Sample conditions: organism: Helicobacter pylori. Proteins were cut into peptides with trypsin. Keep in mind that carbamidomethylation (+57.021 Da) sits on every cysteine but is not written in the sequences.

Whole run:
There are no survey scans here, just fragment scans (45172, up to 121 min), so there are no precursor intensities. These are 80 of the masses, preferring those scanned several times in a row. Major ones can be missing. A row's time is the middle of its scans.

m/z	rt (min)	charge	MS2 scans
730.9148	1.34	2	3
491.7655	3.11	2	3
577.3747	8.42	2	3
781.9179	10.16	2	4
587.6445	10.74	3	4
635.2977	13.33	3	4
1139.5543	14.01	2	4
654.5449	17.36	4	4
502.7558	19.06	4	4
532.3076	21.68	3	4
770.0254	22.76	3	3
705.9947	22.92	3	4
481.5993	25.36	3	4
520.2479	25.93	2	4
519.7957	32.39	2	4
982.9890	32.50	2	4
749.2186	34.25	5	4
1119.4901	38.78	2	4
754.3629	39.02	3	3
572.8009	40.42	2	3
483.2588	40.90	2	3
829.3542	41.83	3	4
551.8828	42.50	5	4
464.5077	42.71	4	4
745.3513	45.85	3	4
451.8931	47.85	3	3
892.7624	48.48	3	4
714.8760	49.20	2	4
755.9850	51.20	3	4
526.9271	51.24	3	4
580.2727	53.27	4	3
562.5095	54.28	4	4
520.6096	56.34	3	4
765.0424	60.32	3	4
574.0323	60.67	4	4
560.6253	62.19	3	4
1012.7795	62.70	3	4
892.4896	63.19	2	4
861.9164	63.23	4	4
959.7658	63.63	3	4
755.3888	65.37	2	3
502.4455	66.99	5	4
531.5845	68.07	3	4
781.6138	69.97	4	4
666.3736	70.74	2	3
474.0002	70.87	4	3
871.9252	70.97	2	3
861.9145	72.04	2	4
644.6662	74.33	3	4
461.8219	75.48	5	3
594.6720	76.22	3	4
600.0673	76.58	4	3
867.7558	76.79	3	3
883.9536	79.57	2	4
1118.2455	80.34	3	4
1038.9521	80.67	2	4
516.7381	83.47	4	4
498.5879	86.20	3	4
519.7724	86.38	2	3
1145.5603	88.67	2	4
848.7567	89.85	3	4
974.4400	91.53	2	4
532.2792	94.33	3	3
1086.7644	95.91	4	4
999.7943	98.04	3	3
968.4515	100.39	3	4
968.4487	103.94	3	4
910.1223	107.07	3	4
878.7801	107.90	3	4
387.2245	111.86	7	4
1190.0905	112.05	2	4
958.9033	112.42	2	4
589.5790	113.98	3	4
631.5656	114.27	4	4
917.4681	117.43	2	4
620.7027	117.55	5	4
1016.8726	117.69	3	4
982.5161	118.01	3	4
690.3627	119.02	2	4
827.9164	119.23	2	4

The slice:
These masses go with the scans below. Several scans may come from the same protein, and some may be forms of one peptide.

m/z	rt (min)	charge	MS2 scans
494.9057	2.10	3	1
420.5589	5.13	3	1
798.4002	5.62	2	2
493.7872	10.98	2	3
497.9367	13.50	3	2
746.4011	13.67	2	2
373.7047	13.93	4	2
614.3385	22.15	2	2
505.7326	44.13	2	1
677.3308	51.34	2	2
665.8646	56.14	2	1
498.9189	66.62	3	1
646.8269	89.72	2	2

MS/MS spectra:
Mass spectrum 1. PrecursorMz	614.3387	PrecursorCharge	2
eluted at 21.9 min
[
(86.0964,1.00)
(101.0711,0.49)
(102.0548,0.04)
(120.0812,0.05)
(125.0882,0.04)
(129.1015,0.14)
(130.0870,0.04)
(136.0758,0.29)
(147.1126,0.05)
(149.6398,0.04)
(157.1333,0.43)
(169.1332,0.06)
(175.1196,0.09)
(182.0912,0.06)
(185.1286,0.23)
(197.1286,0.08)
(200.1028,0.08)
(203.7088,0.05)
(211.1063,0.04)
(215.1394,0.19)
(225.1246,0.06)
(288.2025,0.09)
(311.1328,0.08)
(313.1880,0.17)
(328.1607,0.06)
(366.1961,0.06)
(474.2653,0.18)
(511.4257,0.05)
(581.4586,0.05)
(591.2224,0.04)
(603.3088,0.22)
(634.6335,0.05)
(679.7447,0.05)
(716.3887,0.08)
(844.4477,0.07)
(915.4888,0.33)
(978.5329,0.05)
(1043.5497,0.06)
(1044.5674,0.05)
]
Fragment annotation:
  86.0964 L/I immonium
  101.0711 Q immonium
  102.0548 E immonium
  157.1333 a(2)
  175.1196 y(1)
  185.1286 b(2)
  200.1028 int QA
  288.2025 y(2)
  313.1880 b(3)
  328.1607 int QAQ
  474.2653 y(4)
  603.3088 y(5)
  716.3887 y(6)
  844.4477 y(7)
  915.4888 y(8)
  1043.5497 y(9)
Peptide: AIQAQIEGELR - 99%
Source protein: Cag pathogenicity island type IV secretion system translocation protein CagI (cagI, A0AAW8XDM9)

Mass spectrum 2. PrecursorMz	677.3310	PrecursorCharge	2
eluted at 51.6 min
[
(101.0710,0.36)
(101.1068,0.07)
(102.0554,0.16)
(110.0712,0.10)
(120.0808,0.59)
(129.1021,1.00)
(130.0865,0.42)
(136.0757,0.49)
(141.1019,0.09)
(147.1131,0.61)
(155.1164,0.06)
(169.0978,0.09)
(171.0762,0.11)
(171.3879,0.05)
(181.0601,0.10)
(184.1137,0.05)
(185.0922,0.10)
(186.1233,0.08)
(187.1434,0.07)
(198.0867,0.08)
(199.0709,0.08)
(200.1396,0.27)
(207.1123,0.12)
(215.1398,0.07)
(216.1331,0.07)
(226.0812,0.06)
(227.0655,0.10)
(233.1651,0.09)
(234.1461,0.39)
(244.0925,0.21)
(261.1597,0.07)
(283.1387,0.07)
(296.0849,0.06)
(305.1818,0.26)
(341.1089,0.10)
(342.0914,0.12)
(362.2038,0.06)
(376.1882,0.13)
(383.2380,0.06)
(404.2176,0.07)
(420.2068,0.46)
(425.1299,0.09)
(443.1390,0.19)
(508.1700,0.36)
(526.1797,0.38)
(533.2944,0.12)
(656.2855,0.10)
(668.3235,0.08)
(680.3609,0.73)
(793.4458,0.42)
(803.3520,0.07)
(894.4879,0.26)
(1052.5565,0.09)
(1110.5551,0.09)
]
Fragment annotation:
  101.0710 a(1)
  101.1068 K immonium
  120.0808 F immonium
  129.1021 y(1)-H2O
  130.0865 y(1)-NH3
  147.1131 y(1)
  187.1434 int TL-CO
  215.1398 int TL
  216.1331 y(2)-H2O
  226.0812 b(2)-H2O
  227.0655 b(2)-NH3
  233.1651 int LF-CO
  234.1461 y(2)
  244.0925 b(2)
  261.1597 int LF
  305.1818 y(3)
  341.1089 b(3)-H2O
  342.0914 b(3)-NH3
  376.1882 int FID
  420.2068 y(4)
  443.1390 b(4)-NH3
  533.2944 y(5)
  656.2855 b(6)-H2O
  668.3235 prec-H2O(2+)
  680.3609 y(6)
  793.4458 y(7)
  803.3520 b(7)-H2O
  894.4879 y(8)
  1110.5551 y(10)
Peptide: QDDTTLFIDASK - 99%
Source protein: site-specific DNA-methyltransferase (adenine-specific) (F7218_06880, A0A7K1P1S2)

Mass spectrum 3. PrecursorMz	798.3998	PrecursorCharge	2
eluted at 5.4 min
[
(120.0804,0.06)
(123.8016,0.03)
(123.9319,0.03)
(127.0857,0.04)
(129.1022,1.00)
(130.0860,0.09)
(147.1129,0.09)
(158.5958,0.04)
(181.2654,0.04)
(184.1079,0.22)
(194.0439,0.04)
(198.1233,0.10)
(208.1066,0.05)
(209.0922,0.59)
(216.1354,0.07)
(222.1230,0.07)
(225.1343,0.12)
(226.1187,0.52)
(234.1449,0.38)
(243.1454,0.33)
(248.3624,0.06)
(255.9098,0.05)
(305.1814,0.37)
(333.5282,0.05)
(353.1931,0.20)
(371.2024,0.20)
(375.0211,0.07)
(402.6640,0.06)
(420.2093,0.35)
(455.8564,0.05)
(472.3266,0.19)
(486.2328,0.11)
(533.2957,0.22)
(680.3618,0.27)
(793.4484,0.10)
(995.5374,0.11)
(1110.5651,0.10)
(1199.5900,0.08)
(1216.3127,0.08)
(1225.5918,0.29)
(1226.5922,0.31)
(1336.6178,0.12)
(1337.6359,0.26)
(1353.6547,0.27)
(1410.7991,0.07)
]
Compared with scan 2, the neutral mass is about 242.14 Da heavier. Recurring here: that scan's y(1), y(2), y(3), y(4), y(5), y(6), y(7) and y(10). Shifted by that mass: scan 2's b(2) to 486.2328 (b(4) here).
Fragment annotation:
  120.0804 F immonium
  129.1022 y(1)-H2O
  130.0860 y(1)-NH3
  147.1129 y(1)
  216.1354 y(2)-H2O
  225.1343 b(2)-H2O
  226.1187 b(2)-NH3
  234.1449 y(2)
  243.1454 b(2)
  305.1814 y(3)
  353.1931 b(3)-H2O
  371.2024 b(3)
  420.2093 y(4)
  486.2328 b(4)
  533.2957 y(5)
  680.3618 y(6)
  793.4484 y(7)
  995.5374 y(9)
  1110.5651 y(10)
  1225.5918 y(11)
  1226.5922 y(11) M+1
  1336.6178 y(12)-NH3
  1353.6547 y(12)
Peptide: NKQDDTTLFIDASK - 99%
Source protein: site-specific DNA-methyltransferase (adenine-specific) (F7218_06880, A0A7K1P1S2)

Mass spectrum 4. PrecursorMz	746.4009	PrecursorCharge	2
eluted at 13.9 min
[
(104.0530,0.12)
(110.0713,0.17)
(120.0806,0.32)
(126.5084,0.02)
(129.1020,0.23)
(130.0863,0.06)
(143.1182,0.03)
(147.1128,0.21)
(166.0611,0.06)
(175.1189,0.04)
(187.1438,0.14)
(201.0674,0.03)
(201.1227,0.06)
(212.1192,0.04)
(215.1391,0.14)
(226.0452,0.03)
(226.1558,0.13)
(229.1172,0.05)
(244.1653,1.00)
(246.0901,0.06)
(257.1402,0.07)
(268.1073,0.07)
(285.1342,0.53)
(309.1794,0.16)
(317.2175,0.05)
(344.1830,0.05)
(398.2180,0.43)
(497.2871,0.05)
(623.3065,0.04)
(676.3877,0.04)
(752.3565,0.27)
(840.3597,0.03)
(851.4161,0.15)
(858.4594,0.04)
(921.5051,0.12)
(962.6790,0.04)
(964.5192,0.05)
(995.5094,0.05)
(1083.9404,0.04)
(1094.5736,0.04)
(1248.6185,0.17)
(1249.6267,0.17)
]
Fragment annotation:
  110.0713 H immonium
  120.0806 F immonium
  129.1020 y(1)-H2O
  130.0863 y(1)-NH3
  147.1128 y(1)
  187.1438 int TL-CO
  201.1227 int LD-CO
  215.1391 int TL
  226.1558 y(2)-H2O
  229.1172 int LD
  244.1653 y(2)
  257.1402 a(2)
  285.1342 b(2)
  398.2180 b(3)
  497.2871 b(4)
  858.4594 y(8)
  995.5094 y(9)
  1094.5736 y(10)
Peptide: FHIVHGDTLLDPK - 99%
Source protein: a variant or close relative of site-specific DNA-methyltransferase (adenine-specific) (F7218_06880, A0A7K1P1S2)

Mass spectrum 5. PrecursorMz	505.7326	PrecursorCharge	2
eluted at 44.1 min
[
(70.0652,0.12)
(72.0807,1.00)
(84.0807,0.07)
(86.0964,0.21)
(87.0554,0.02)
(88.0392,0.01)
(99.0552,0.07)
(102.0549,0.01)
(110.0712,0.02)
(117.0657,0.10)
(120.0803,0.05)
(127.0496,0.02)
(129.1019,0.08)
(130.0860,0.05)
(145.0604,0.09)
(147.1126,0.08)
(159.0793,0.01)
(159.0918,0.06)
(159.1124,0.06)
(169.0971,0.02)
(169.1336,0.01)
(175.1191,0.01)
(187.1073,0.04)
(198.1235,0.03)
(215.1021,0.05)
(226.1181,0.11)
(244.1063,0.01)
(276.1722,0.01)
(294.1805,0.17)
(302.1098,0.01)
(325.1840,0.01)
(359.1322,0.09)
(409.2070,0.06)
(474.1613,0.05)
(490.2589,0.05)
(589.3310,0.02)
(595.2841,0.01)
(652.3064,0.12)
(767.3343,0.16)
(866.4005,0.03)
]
Fragment annotation:
  72.0807 V immonium
  84.0807 K-NH3 immonium
  88.0392 D immonium
  117.0657 a(2)
  120.0803 F immonium
  127.0496 b(2)-H2O
  129.1019 y(1)-H2O
  130.0860 y(1)-NH3
  145.0604 b(2)
  147.1126 y(1)
  159.0918 W immonium
  159.1124 int SV-CO
  169.0971 int SV-H2O
  187.1073 int SV
  215.1021 int VD
  226.1181 b(3)-H2O
  244.1063 int GW
  276.1722 y(2)-H2O
  294.1805 y(2)
  359.1322 int DGW
  409.2070 y(3)
  474.1613 int DGWD
  595.2841 y(4)
  652.3064 y(5)
  767.3343 y(6)
  866.4005 y(7)
Peptide: GSVDGWDFK - 99%
Source protein: site-specific DNA-methyltransferase (adenine-specific) (F7218_06880, A0A7K1P1S2)

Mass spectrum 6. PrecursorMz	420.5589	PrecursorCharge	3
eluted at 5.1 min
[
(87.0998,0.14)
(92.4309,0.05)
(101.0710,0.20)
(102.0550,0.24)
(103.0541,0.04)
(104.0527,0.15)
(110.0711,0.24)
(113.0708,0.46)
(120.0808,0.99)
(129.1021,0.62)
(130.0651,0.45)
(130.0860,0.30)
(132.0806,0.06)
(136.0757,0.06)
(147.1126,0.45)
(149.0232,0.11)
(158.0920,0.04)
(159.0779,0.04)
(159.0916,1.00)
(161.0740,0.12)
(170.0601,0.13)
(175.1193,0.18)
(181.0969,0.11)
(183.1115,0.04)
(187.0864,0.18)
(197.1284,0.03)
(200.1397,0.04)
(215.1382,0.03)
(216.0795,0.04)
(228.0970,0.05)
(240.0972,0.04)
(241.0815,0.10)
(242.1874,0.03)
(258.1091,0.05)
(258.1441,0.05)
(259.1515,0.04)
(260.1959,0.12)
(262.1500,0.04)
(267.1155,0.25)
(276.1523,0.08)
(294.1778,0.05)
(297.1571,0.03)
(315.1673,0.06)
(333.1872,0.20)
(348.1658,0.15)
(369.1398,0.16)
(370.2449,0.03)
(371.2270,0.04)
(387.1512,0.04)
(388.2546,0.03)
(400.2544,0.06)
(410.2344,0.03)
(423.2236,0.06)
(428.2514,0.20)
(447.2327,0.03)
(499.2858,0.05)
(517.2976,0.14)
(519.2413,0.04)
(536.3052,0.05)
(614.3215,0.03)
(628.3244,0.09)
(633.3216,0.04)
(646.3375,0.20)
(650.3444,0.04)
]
Fragment annotation:
  101.0710 Q immonium
  102.0550 E immonium
  129.1021 y(1)-H2O
  130.0860 y(1)-NH3
  147.1126 y(1)
  159.0916 W immonium
  183.1115 b(2)-NH3
  200.1397 b(2)
  242.1874 y(2)-H2O
  259.1515 y(4)(2+)
  260.1959 y(2)
  297.1571 b(3)-H2O
  315.1673 b(3)
  369.1398 int EEQ-H2O
  370.2449 y(3)-H2O
  371.2270 y(3)-NH3
  387.1512 int EEQ
  388.2546 y(3)
  400.2544 a(4)
  410.2344 b(4)-H2O
  428.2514 b(4)
  499.2858 y(4)-H2O
  517.2976 y(4)
  614.3215 b(5)
  628.3244 y(5)-H2O
  646.3375 y(5)
Peptide: KADLWEEQLK - 99%
Source protein: Cag pathogenicity island type IV secretion system translocation protein CagI (cagI, A0AAW8XDM9)

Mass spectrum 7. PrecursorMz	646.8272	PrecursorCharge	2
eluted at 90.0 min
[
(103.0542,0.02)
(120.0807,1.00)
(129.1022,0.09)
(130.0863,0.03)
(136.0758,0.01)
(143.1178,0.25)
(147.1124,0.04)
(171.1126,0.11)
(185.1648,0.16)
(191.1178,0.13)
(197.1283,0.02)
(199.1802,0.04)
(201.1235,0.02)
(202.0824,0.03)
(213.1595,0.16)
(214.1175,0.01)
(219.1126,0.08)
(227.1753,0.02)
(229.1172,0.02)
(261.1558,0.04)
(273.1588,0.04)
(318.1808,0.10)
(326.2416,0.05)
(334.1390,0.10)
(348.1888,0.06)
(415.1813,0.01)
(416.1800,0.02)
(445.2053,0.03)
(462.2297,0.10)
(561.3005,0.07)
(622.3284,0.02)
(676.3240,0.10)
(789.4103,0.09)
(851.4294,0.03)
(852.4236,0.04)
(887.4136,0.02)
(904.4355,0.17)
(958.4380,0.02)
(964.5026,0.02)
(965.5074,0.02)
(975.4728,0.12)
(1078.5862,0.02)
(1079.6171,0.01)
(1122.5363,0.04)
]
Fragment annotation:
  120.0807 F immonium
  129.1022 y(1)-H2O
  130.0863 y(1)-NH3
  143.1178 a(2)
  147.1124 y(1)
  171.1126 b(2)
  191.1178 int FA-CO
  201.1235 int DL-CO
  202.0824 int NS
  214.1175 int VN
  219.1126 int FA
  229.1172 int DL
  261.1558 y(2)
  318.1808 b(3)
  334.1390 int FAD
  348.1888 y(3)
  415.1813 int ADLD
  416.1800 int DVNS
  445.2053 y(4)-NH3
  462.2297 y(4)
  561.3005 y(5)
  676.3240 y(6)
  789.4103 y(7)
  887.4136 y(8)-NH3
  904.4355 y(8)
  958.4380 y(9)-NH3
  975.4728 y(9)
  1122.5363 y(10)
Peptide: GLFADLDVNSNK - 99%
Source protein: site-specific DNA-methyltransferase (adenine-specific) (F7218_06880, A0A7K1P1S2)

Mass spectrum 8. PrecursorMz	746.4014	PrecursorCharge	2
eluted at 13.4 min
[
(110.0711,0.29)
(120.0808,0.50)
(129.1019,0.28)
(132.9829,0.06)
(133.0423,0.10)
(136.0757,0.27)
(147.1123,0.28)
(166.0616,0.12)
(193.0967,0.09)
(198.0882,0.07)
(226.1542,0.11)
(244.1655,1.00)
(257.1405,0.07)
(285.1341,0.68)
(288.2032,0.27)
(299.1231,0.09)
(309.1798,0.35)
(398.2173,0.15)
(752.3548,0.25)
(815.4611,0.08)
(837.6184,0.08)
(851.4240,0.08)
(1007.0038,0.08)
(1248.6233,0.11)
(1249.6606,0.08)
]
The same precursor as scan 4. The peaks in common include that scan's b(2), b(3), y(1) and y(2).
Fragment annotation:
  110.0711 H immonium
  120.0808 F immonium
  129.1019 y(1)-H2O
  147.1123 y(1)
  226.1542 y(2)-H2O
  244.1655 y(2)
  257.1405 a(2)
  285.1341 b(2)
  398.2173 b(3)
  1248.6233 b(11)
Peptide: FHIVHGDTLLDPK - 90%
Source protein: a variant or close relative of site-specific DNA-methyltransferase (adenine-specific) (F7218_06880, A0A7K1P1S2)

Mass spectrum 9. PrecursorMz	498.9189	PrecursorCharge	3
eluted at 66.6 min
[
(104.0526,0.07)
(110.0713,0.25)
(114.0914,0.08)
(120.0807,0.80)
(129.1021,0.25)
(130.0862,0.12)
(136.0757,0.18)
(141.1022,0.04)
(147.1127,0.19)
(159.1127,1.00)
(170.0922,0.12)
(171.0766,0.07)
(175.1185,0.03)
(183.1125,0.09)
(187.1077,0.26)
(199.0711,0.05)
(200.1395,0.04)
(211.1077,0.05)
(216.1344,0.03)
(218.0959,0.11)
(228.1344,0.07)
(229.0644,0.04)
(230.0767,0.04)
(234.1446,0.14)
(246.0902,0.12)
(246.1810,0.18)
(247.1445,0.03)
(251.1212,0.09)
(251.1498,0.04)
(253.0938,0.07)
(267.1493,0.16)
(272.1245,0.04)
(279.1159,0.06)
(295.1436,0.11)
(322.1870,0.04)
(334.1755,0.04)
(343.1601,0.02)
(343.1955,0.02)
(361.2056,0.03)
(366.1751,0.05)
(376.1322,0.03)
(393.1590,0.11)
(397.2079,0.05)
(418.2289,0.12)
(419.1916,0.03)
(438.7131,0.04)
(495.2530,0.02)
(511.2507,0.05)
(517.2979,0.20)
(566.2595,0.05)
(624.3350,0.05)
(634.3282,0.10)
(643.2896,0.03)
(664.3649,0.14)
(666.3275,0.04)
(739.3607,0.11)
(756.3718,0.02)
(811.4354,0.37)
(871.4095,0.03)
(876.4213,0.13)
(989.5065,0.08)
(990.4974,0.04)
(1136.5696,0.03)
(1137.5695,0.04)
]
Fragment annotation:
  104.0526 M immonium
  110.0713 H immonium
  120.0807 F immonium
  129.1021 y(1)-H2O
  130.0862 y(1)-NH3
  136.0757 Y immonium
  147.1127 y(1)
  200.1395 a(2)
  211.1077 b(2)-NH3
  216.1344 y(2)-H2O
  228.1344 b(2)
  234.1446 y(2)
  343.1601 int DIN
  366.1751 int LHD
  393.1590 int NMF
  397.2079 y(3)
  438.7131 y(7)(2+)
  495.2530 y(8)(2+)
  511.2507 y(4)
  624.3350 y(5)
  739.3607 y(6)
  871.4095 b(7)
  876.4213 y(7)
  989.5065 y(8)
  1136.5696 y(9)
  1137.5695 y(9) M+1
Peptide: INMFLHDINYSK - 99%
Source protein: site-specific DNA-methyltransferase (adenine-specific) (F7218_06880, A0A7K1P1S2)

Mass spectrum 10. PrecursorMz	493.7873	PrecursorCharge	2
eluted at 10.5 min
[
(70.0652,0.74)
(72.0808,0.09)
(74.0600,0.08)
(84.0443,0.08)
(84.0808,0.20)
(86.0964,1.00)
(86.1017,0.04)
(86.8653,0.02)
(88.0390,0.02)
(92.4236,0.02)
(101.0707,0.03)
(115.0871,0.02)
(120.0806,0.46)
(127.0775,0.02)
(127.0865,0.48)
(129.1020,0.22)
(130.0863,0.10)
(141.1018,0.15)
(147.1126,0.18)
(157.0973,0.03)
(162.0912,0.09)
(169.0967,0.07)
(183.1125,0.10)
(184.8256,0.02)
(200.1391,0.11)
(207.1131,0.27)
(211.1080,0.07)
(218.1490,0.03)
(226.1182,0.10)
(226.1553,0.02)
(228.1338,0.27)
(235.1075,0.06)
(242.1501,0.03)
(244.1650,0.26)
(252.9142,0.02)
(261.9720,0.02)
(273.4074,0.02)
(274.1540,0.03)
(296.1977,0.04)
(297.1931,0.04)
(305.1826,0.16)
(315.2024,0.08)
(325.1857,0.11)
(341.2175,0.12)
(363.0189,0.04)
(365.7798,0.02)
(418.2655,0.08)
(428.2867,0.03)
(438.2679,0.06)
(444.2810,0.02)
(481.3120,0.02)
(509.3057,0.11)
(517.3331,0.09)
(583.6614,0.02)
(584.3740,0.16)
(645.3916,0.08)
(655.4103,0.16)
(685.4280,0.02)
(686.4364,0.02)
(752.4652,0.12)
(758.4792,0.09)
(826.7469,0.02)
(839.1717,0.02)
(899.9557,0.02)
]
Fragment annotation:
  70.0652 P immonium
  72.0808 V immonium
  84.0808 K-NH3 immonium
  86.0964 L/I immonium
  120.0806 F immonium
  129.1020 y(1)-H2O
  130.0863 y(1)-NH3
  141.1018 int PA-CO
  147.1126 y(1)
  157.0973 int GV
  169.0967 int PA
  207.1131 a(2)
  226.1182 int PAG
  226.1553 y(2)-H2O
  235.1075 b(2)
  244.1650 y(2)
  297.1931 y(3)-H2O
  315.2024 y(3)
  325.1857 int PAGV
  428.2867 y(4)
  438.2679 int PAGVL
  509.3057 int PAGVLA
  584.3740 y(6)
  655.4103 y(7)
  752.4652 y(8)
Peptide: FSPAGVLAPK - 99%
Source protein: a variant or close relative of site-specific DNA-methyltransferase (adenine-specific) (F7218_06880, A0A7K1P1S2)
Probable co-eluting peptide: LNIQVISAK/2 at m/z 493.31, with y(2) 218.1490, b(2) 228.1338, y(3) 305.1826, b(3) 341.2175, y(4) 418.2655, y(5) 517.3331, y(6) 645.3916, y(7) 758.4792

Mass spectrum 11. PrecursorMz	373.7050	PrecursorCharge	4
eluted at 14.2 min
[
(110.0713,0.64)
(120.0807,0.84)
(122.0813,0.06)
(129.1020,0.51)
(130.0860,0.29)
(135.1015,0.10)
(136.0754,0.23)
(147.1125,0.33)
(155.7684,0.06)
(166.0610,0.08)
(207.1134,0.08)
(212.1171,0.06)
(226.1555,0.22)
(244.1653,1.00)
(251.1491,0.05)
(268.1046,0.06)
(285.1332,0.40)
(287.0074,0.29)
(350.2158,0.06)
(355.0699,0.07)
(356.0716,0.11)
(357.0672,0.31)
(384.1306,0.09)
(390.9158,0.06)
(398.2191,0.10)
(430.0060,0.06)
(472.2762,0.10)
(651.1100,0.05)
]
The same neutral mass as scan 8, in a different charge state. Shared peaks include that scan's b(2), b(3), y(1) and y(2).
Fragment annotation:
  110.0713 H immonium
  120.0807 F immonium
  129.1020 y(1)-H2O
  130.0860 y(1)-NH3
  147.1125 y(1)
  212.1171 b(5)(3+)
  226.1555 y(2)-H2O
  244.1653 y(2)
  251.1491 int HI
  285.1332 b(2)
  350.2158 int HIV
  398.2191 b(3)
  472.2762 y(4)
Peptide: FHIVHGDTLLDPK - 99%
Source protein: a variant or close relative of site-specific DNA-methyltransferase (adenine-specific) (F7218_06880, A0A7K1P1S2)

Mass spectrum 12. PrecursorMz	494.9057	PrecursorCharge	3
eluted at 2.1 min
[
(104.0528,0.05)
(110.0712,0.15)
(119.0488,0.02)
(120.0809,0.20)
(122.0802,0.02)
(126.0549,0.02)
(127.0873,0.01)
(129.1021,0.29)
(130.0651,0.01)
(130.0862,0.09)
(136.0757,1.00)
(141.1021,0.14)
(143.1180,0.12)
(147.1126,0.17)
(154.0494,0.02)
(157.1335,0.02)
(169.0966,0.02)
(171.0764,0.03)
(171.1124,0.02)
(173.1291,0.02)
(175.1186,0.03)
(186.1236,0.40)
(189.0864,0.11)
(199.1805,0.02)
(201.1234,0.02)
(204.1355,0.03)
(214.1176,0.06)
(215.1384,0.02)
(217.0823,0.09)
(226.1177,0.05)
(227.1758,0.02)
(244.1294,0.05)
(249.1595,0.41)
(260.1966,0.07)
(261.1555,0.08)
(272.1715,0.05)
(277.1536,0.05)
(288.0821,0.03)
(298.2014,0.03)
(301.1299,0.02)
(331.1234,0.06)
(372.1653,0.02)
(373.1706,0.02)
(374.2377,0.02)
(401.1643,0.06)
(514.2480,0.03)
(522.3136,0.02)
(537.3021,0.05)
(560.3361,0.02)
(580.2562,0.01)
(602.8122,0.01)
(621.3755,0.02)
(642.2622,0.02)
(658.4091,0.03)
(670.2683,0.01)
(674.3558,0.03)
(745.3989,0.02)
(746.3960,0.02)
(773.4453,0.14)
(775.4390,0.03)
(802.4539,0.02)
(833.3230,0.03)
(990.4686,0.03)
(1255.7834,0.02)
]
Fragment annotation:
  104.0528 M immonium
  110.0712 H immonium
  129.1021 y(1)-H2O
  130.0862 y(1)-NH3
  136.0757 Y immonium
  147.1126 y(1)
  173.1291 int IS-CO
  189.0864 int SE-CO
  201.1234 int IS
  217.0823 int SE
  244.1294 y(2)-NH3
  249.1595 a(2)
  261.1555 y(2)
  277.1536 b(2)
  301.1299 int HY
  331.1234 int SEN
  372.1653 int AHY
  374.2377 y(3)
  537.3021 y(4)
  674.3558 y(5)
  745.3989 y(6)
  990.4686 y(8)
Peptide: YISENMAHYINK - 99%
Source protein: site-specific DNA-methyltransferase (adenine-specific) (F7218_06880, A0A7K1P1S2)

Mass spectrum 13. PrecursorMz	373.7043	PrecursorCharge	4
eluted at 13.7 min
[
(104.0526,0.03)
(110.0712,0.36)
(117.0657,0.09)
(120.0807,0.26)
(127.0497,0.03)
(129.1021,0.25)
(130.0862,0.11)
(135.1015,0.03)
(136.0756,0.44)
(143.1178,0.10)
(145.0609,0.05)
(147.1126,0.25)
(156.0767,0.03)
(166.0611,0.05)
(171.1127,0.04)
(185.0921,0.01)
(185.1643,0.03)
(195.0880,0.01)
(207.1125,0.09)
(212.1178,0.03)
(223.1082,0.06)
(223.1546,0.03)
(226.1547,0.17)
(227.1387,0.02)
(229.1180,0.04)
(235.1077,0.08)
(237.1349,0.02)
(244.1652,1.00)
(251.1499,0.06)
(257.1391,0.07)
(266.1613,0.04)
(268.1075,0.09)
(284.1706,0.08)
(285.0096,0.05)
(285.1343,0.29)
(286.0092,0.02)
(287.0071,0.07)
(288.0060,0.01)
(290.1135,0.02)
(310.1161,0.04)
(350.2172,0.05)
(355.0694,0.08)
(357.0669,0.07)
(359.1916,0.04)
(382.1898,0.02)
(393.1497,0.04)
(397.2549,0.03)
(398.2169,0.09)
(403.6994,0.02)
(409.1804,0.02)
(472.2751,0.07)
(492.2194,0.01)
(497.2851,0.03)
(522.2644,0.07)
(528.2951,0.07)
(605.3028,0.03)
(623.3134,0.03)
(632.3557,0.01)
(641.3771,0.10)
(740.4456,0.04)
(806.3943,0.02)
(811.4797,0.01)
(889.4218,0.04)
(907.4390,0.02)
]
Same neutral mass as scan 8, at another charge and at about the same time. Shared peaks include scan 8's b(2), b(3), y(1) and y(2).
Fragment annotation:
  110.0712 H immonium
  120.0807 F immonium
  129.1021 y(1)-H2O
  130.0862 y(1)-NH3
  147.1126 y(1)
  195.0880 int HG
  212.1178 b(5)(3+)
  223.1546 int HI-CO
  226.1547 y(2)-H2O
  227.1387 y(2)-NH3
  229.1180 int LD
  237.1349 int VH
  244.1652 y(2)
  251.1499 int HI
  257.1391 a(2)
  285.1343 b(2)
  310.1161 int HGD
  350.2172 int HIV
  359.1916 y(3)
  398.2169 b(3)
  403.6994 b(7)(2+)
  409.1804 int VHGD
  472.2751 y(4)
  497.2851 b(4)
  806.3943 b(7)
  889.4218 b(8)-H2O
  907.4390 b(8)
Peptide: FHIVHGDTLLDPK - 99%
Source protein: a variant or close relative of site-specific DNA-methyltransferase (adenine-specific) (F7218_06880, A0A7K1P1S2)

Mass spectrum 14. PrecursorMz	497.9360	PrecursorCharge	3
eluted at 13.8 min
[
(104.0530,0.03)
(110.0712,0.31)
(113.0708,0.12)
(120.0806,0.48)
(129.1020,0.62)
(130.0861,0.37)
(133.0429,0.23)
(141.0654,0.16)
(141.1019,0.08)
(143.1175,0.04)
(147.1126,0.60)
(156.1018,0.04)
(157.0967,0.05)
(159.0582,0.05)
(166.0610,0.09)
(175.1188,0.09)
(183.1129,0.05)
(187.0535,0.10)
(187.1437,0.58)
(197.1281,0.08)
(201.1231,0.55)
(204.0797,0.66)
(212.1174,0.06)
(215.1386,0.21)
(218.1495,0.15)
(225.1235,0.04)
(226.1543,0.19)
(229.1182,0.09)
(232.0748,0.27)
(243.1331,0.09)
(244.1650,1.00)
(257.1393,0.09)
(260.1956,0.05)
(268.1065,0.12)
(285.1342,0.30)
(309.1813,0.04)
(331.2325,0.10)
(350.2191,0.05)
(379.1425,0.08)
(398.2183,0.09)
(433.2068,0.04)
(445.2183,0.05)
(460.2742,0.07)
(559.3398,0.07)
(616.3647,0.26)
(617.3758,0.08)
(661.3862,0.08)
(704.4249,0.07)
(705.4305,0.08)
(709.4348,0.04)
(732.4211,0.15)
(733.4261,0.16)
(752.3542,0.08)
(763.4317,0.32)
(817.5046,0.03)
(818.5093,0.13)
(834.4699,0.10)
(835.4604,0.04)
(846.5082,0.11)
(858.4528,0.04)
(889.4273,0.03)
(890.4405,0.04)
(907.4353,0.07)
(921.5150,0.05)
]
Same neutral mass as scan 4, at another charge and at about the same time. Recurring here: that scan's b(2), b(3), y(1), y(2) and y(8).
Fragment annotation:
  110.0712 H immonium
  120.0806 F immonium
  129.1020 y(1)-H2O
  130.0861 y(1)-NH3
  147.1126 y(1)
  226.1543 y(2)-H2O
  244.1650 y(2)
  257.1393 a(2)
  285.1342 b(2)
  350.2191 int HIV
  398.2183 b(3)
  445.2183 b(8)-H2O(2+)
  858.4528 y(8)
  889.4273 b(8)-H2O
  907.4353 b(8)
Peptide: FHIVHGDTLLDPK - 99%
Source protein: a variant or close relative of site-specific DNA-methyltransferase (adenine-specific) (F7218_06880, A0A7K1P1S2)

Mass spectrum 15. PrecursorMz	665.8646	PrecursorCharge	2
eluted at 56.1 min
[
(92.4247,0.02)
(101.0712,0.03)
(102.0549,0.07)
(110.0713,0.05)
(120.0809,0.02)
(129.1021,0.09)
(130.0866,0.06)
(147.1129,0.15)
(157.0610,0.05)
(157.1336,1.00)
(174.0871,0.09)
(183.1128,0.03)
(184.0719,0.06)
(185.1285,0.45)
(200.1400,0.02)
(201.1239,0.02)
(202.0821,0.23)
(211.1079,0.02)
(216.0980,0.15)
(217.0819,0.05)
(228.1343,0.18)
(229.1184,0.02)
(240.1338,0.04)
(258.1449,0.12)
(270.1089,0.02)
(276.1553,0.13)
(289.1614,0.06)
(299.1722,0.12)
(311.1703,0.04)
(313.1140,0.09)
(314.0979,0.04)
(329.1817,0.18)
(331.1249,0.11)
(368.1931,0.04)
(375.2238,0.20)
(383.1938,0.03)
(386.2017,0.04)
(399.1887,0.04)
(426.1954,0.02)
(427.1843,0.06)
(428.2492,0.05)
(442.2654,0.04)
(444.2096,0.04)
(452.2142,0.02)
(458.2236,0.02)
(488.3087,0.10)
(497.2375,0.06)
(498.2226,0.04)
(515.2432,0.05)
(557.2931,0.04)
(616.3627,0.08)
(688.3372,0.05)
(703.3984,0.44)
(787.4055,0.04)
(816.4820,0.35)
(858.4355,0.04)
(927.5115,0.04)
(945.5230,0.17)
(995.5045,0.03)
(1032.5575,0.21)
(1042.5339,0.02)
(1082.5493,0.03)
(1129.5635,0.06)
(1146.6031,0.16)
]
Fragment annotation:
  101.0712 Q immonium
  102.0549 E immonium
  129.1021 y(1)-H2O
  130.0866 y(1)-NH3
  147.1129 y(1)
  157.1336 a(2)
  174.0871 int NS-CO
  183.1128 int IS-H2O
  184.0719 int NS-H2O
  185.1285 b(2)
  200.1400 int LN-CO
  201.1239 int IS
  202.0821 int NS
  211.1079 int VE-H2O
  216.0980 int SQ
  217.0819 int SE
  228.1343 int LN
  229.1184 int VE
  258.1449 y(2)-H2O
  276.1553 y(2)
  299.1722 b(3)
  311.1703 int ISQ-H2O
  313.1140 int NSE-H2O
  329.1817 int ISQ
  331.1249 int NSE
  368.1931 b(4)-H2O
  375.2238 y(3)
  386.2017 b(4)
  428.2492 int SQIV
  442.2654 int ISQI
  444.2096 int LNSE
  458.2236 int EISQ
  488.3087 y(4)
  497.2375 b(5)-H2O
  498.2226 b(5)-NH3
  515.2432 b(5)
  616.3627 y(5)
  703.3984 y(6)
  816.4820 y(7)
  927.5115 y(8)-H2O
  945.5230 y(8)
  1032.5575 y(9)
  1129.5635 y(10)-NH3
  1146.6031 y(10)
Peptide: ALNSEISQIVEK - 99%
Source protein: a variant or close relative of site-specific DNA-methyltransferase (adenine-specific) (F7218_06880, A0A7K1P1S2)

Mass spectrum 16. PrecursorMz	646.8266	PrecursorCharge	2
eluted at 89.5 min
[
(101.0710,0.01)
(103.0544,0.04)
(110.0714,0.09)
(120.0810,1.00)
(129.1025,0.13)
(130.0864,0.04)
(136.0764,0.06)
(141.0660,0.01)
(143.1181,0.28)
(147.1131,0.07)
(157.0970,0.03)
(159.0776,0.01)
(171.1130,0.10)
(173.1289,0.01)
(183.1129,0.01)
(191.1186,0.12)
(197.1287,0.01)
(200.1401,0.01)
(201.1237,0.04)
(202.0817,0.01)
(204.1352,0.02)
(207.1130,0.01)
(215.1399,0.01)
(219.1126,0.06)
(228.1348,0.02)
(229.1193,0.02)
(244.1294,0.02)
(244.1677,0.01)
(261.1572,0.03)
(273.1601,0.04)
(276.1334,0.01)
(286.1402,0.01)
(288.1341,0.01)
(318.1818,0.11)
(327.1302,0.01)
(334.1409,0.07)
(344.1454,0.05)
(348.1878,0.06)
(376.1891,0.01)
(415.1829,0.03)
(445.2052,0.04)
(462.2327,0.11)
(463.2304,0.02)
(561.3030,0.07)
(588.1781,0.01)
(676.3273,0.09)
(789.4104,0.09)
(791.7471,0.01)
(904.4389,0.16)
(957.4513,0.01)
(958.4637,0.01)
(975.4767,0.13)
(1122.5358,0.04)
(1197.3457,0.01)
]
The same precursor as scan 7. Shared peaks include scan 7's y(3), y(4), y(5), y(6), y(7), y(8), y(9) and y(10).
Fragment annotation:
  120.0810 F immonium
  129.1025 y(1)-H2O
  130.0864 y(1)-NH3
  143.1181 a(2)
  147.1131 y(1)
  171.1130 b(2)
  191.1186 int FA-CO
  201.1237 int DL-CO
  202.0817 int NS
  219.1126 int FA
  229.1193 int DL
  244.1294 y(2)-NH3
  261.1572 y(2)
  318.1818 b(3)
  334.1409 int FAD
  344.1454 int DLD
  348.1878 y(3)
  415.1829 int ADLD
  445.2052 y(4)-NH3
  462.2327 y(4)
  561.3030 y(5)
  676.3273 y(6)
  789.4104 y(7)
  904.4389 y(8)
  975.4767 y(9)
  1122.5358 y(10)
Peptide: GLFADLDVNSNK - 99%
Source protein: site-specific DNA-methyltransferase (adenine-specific) (F7218_06880, A0A7K1P1S2)

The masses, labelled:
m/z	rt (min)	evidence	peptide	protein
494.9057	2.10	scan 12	YISENMAHYINK	site-specific DNA-methyltransferase (adenine-specific) (A0A7K1P1S2)
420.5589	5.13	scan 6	KADLWEEQLK	cagI
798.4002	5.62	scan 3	NKQDDTTLFIDASK	site-specific DNA-methyltransferase (adenine-specific) (A0A7K1P1S2)
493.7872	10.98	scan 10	FSPAGVLAPK	a variant or close relative of site-specific DNA-methyltransferase (adenine-specific) (A0A7K1P1S2)
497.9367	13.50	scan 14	FHIVHGDTLLDPK	a variant or close relative of site-specific DNA-methyltransferase (adenine-specific) (A0A7K1P1S2)
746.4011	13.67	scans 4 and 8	FHIVHGDTLLDPK	a variant or close relative of site-specific DNA-methyltransferase (adenine-specific) (A0A7K1P1S2)
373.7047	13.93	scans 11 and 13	FHIVHGDTLLDPK	a variant or close relative of site-specific DNA-methyltransferase (adenine-specific) (A0A7K1P1S2)
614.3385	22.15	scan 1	AIQAQIEGELR	cagI
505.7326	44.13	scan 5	GSVDGWDFK	site-specific DNA-methyltransferase (adenine-specific) (A0A7K1P1S2)
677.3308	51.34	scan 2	QDDTTLFIDASK	site-specific DNA-methyltransferase (adenine-specific) (A0A7K1P1S2)
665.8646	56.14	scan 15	ALNSEISQIVEK	a variant or close relative of site-specific DNA-methyltransferase (adenine-specific) (A0A7K1P1S2)
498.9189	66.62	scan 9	INMFLHDINYSK	site-specific DNA-methyltransferase (adenine-specific) (A0A7K1P1S2)
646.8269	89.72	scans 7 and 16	GLFADLDVNSNK	site-specific DNA-methyltransferase (adenine-specific) (A0A7K1P1S2)

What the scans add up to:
- Scans 1 and 6: 2 peptides of Cag pathogenicity island type IV secretion system translocation protein CagI (cagI, A0AAW8XDM9). These scans cover residues 62-72 and 354-363 of its 381 residues.
- Scans 2, 3, 4, 5, 7, 8, 9, 10, 11, 12, 13, 14, 15 and 16: 9 peptides of site-specific DNA-methyltransferase (adenine-specific) (F7218_06880, A0A7K1P1S2) or of its close relatives.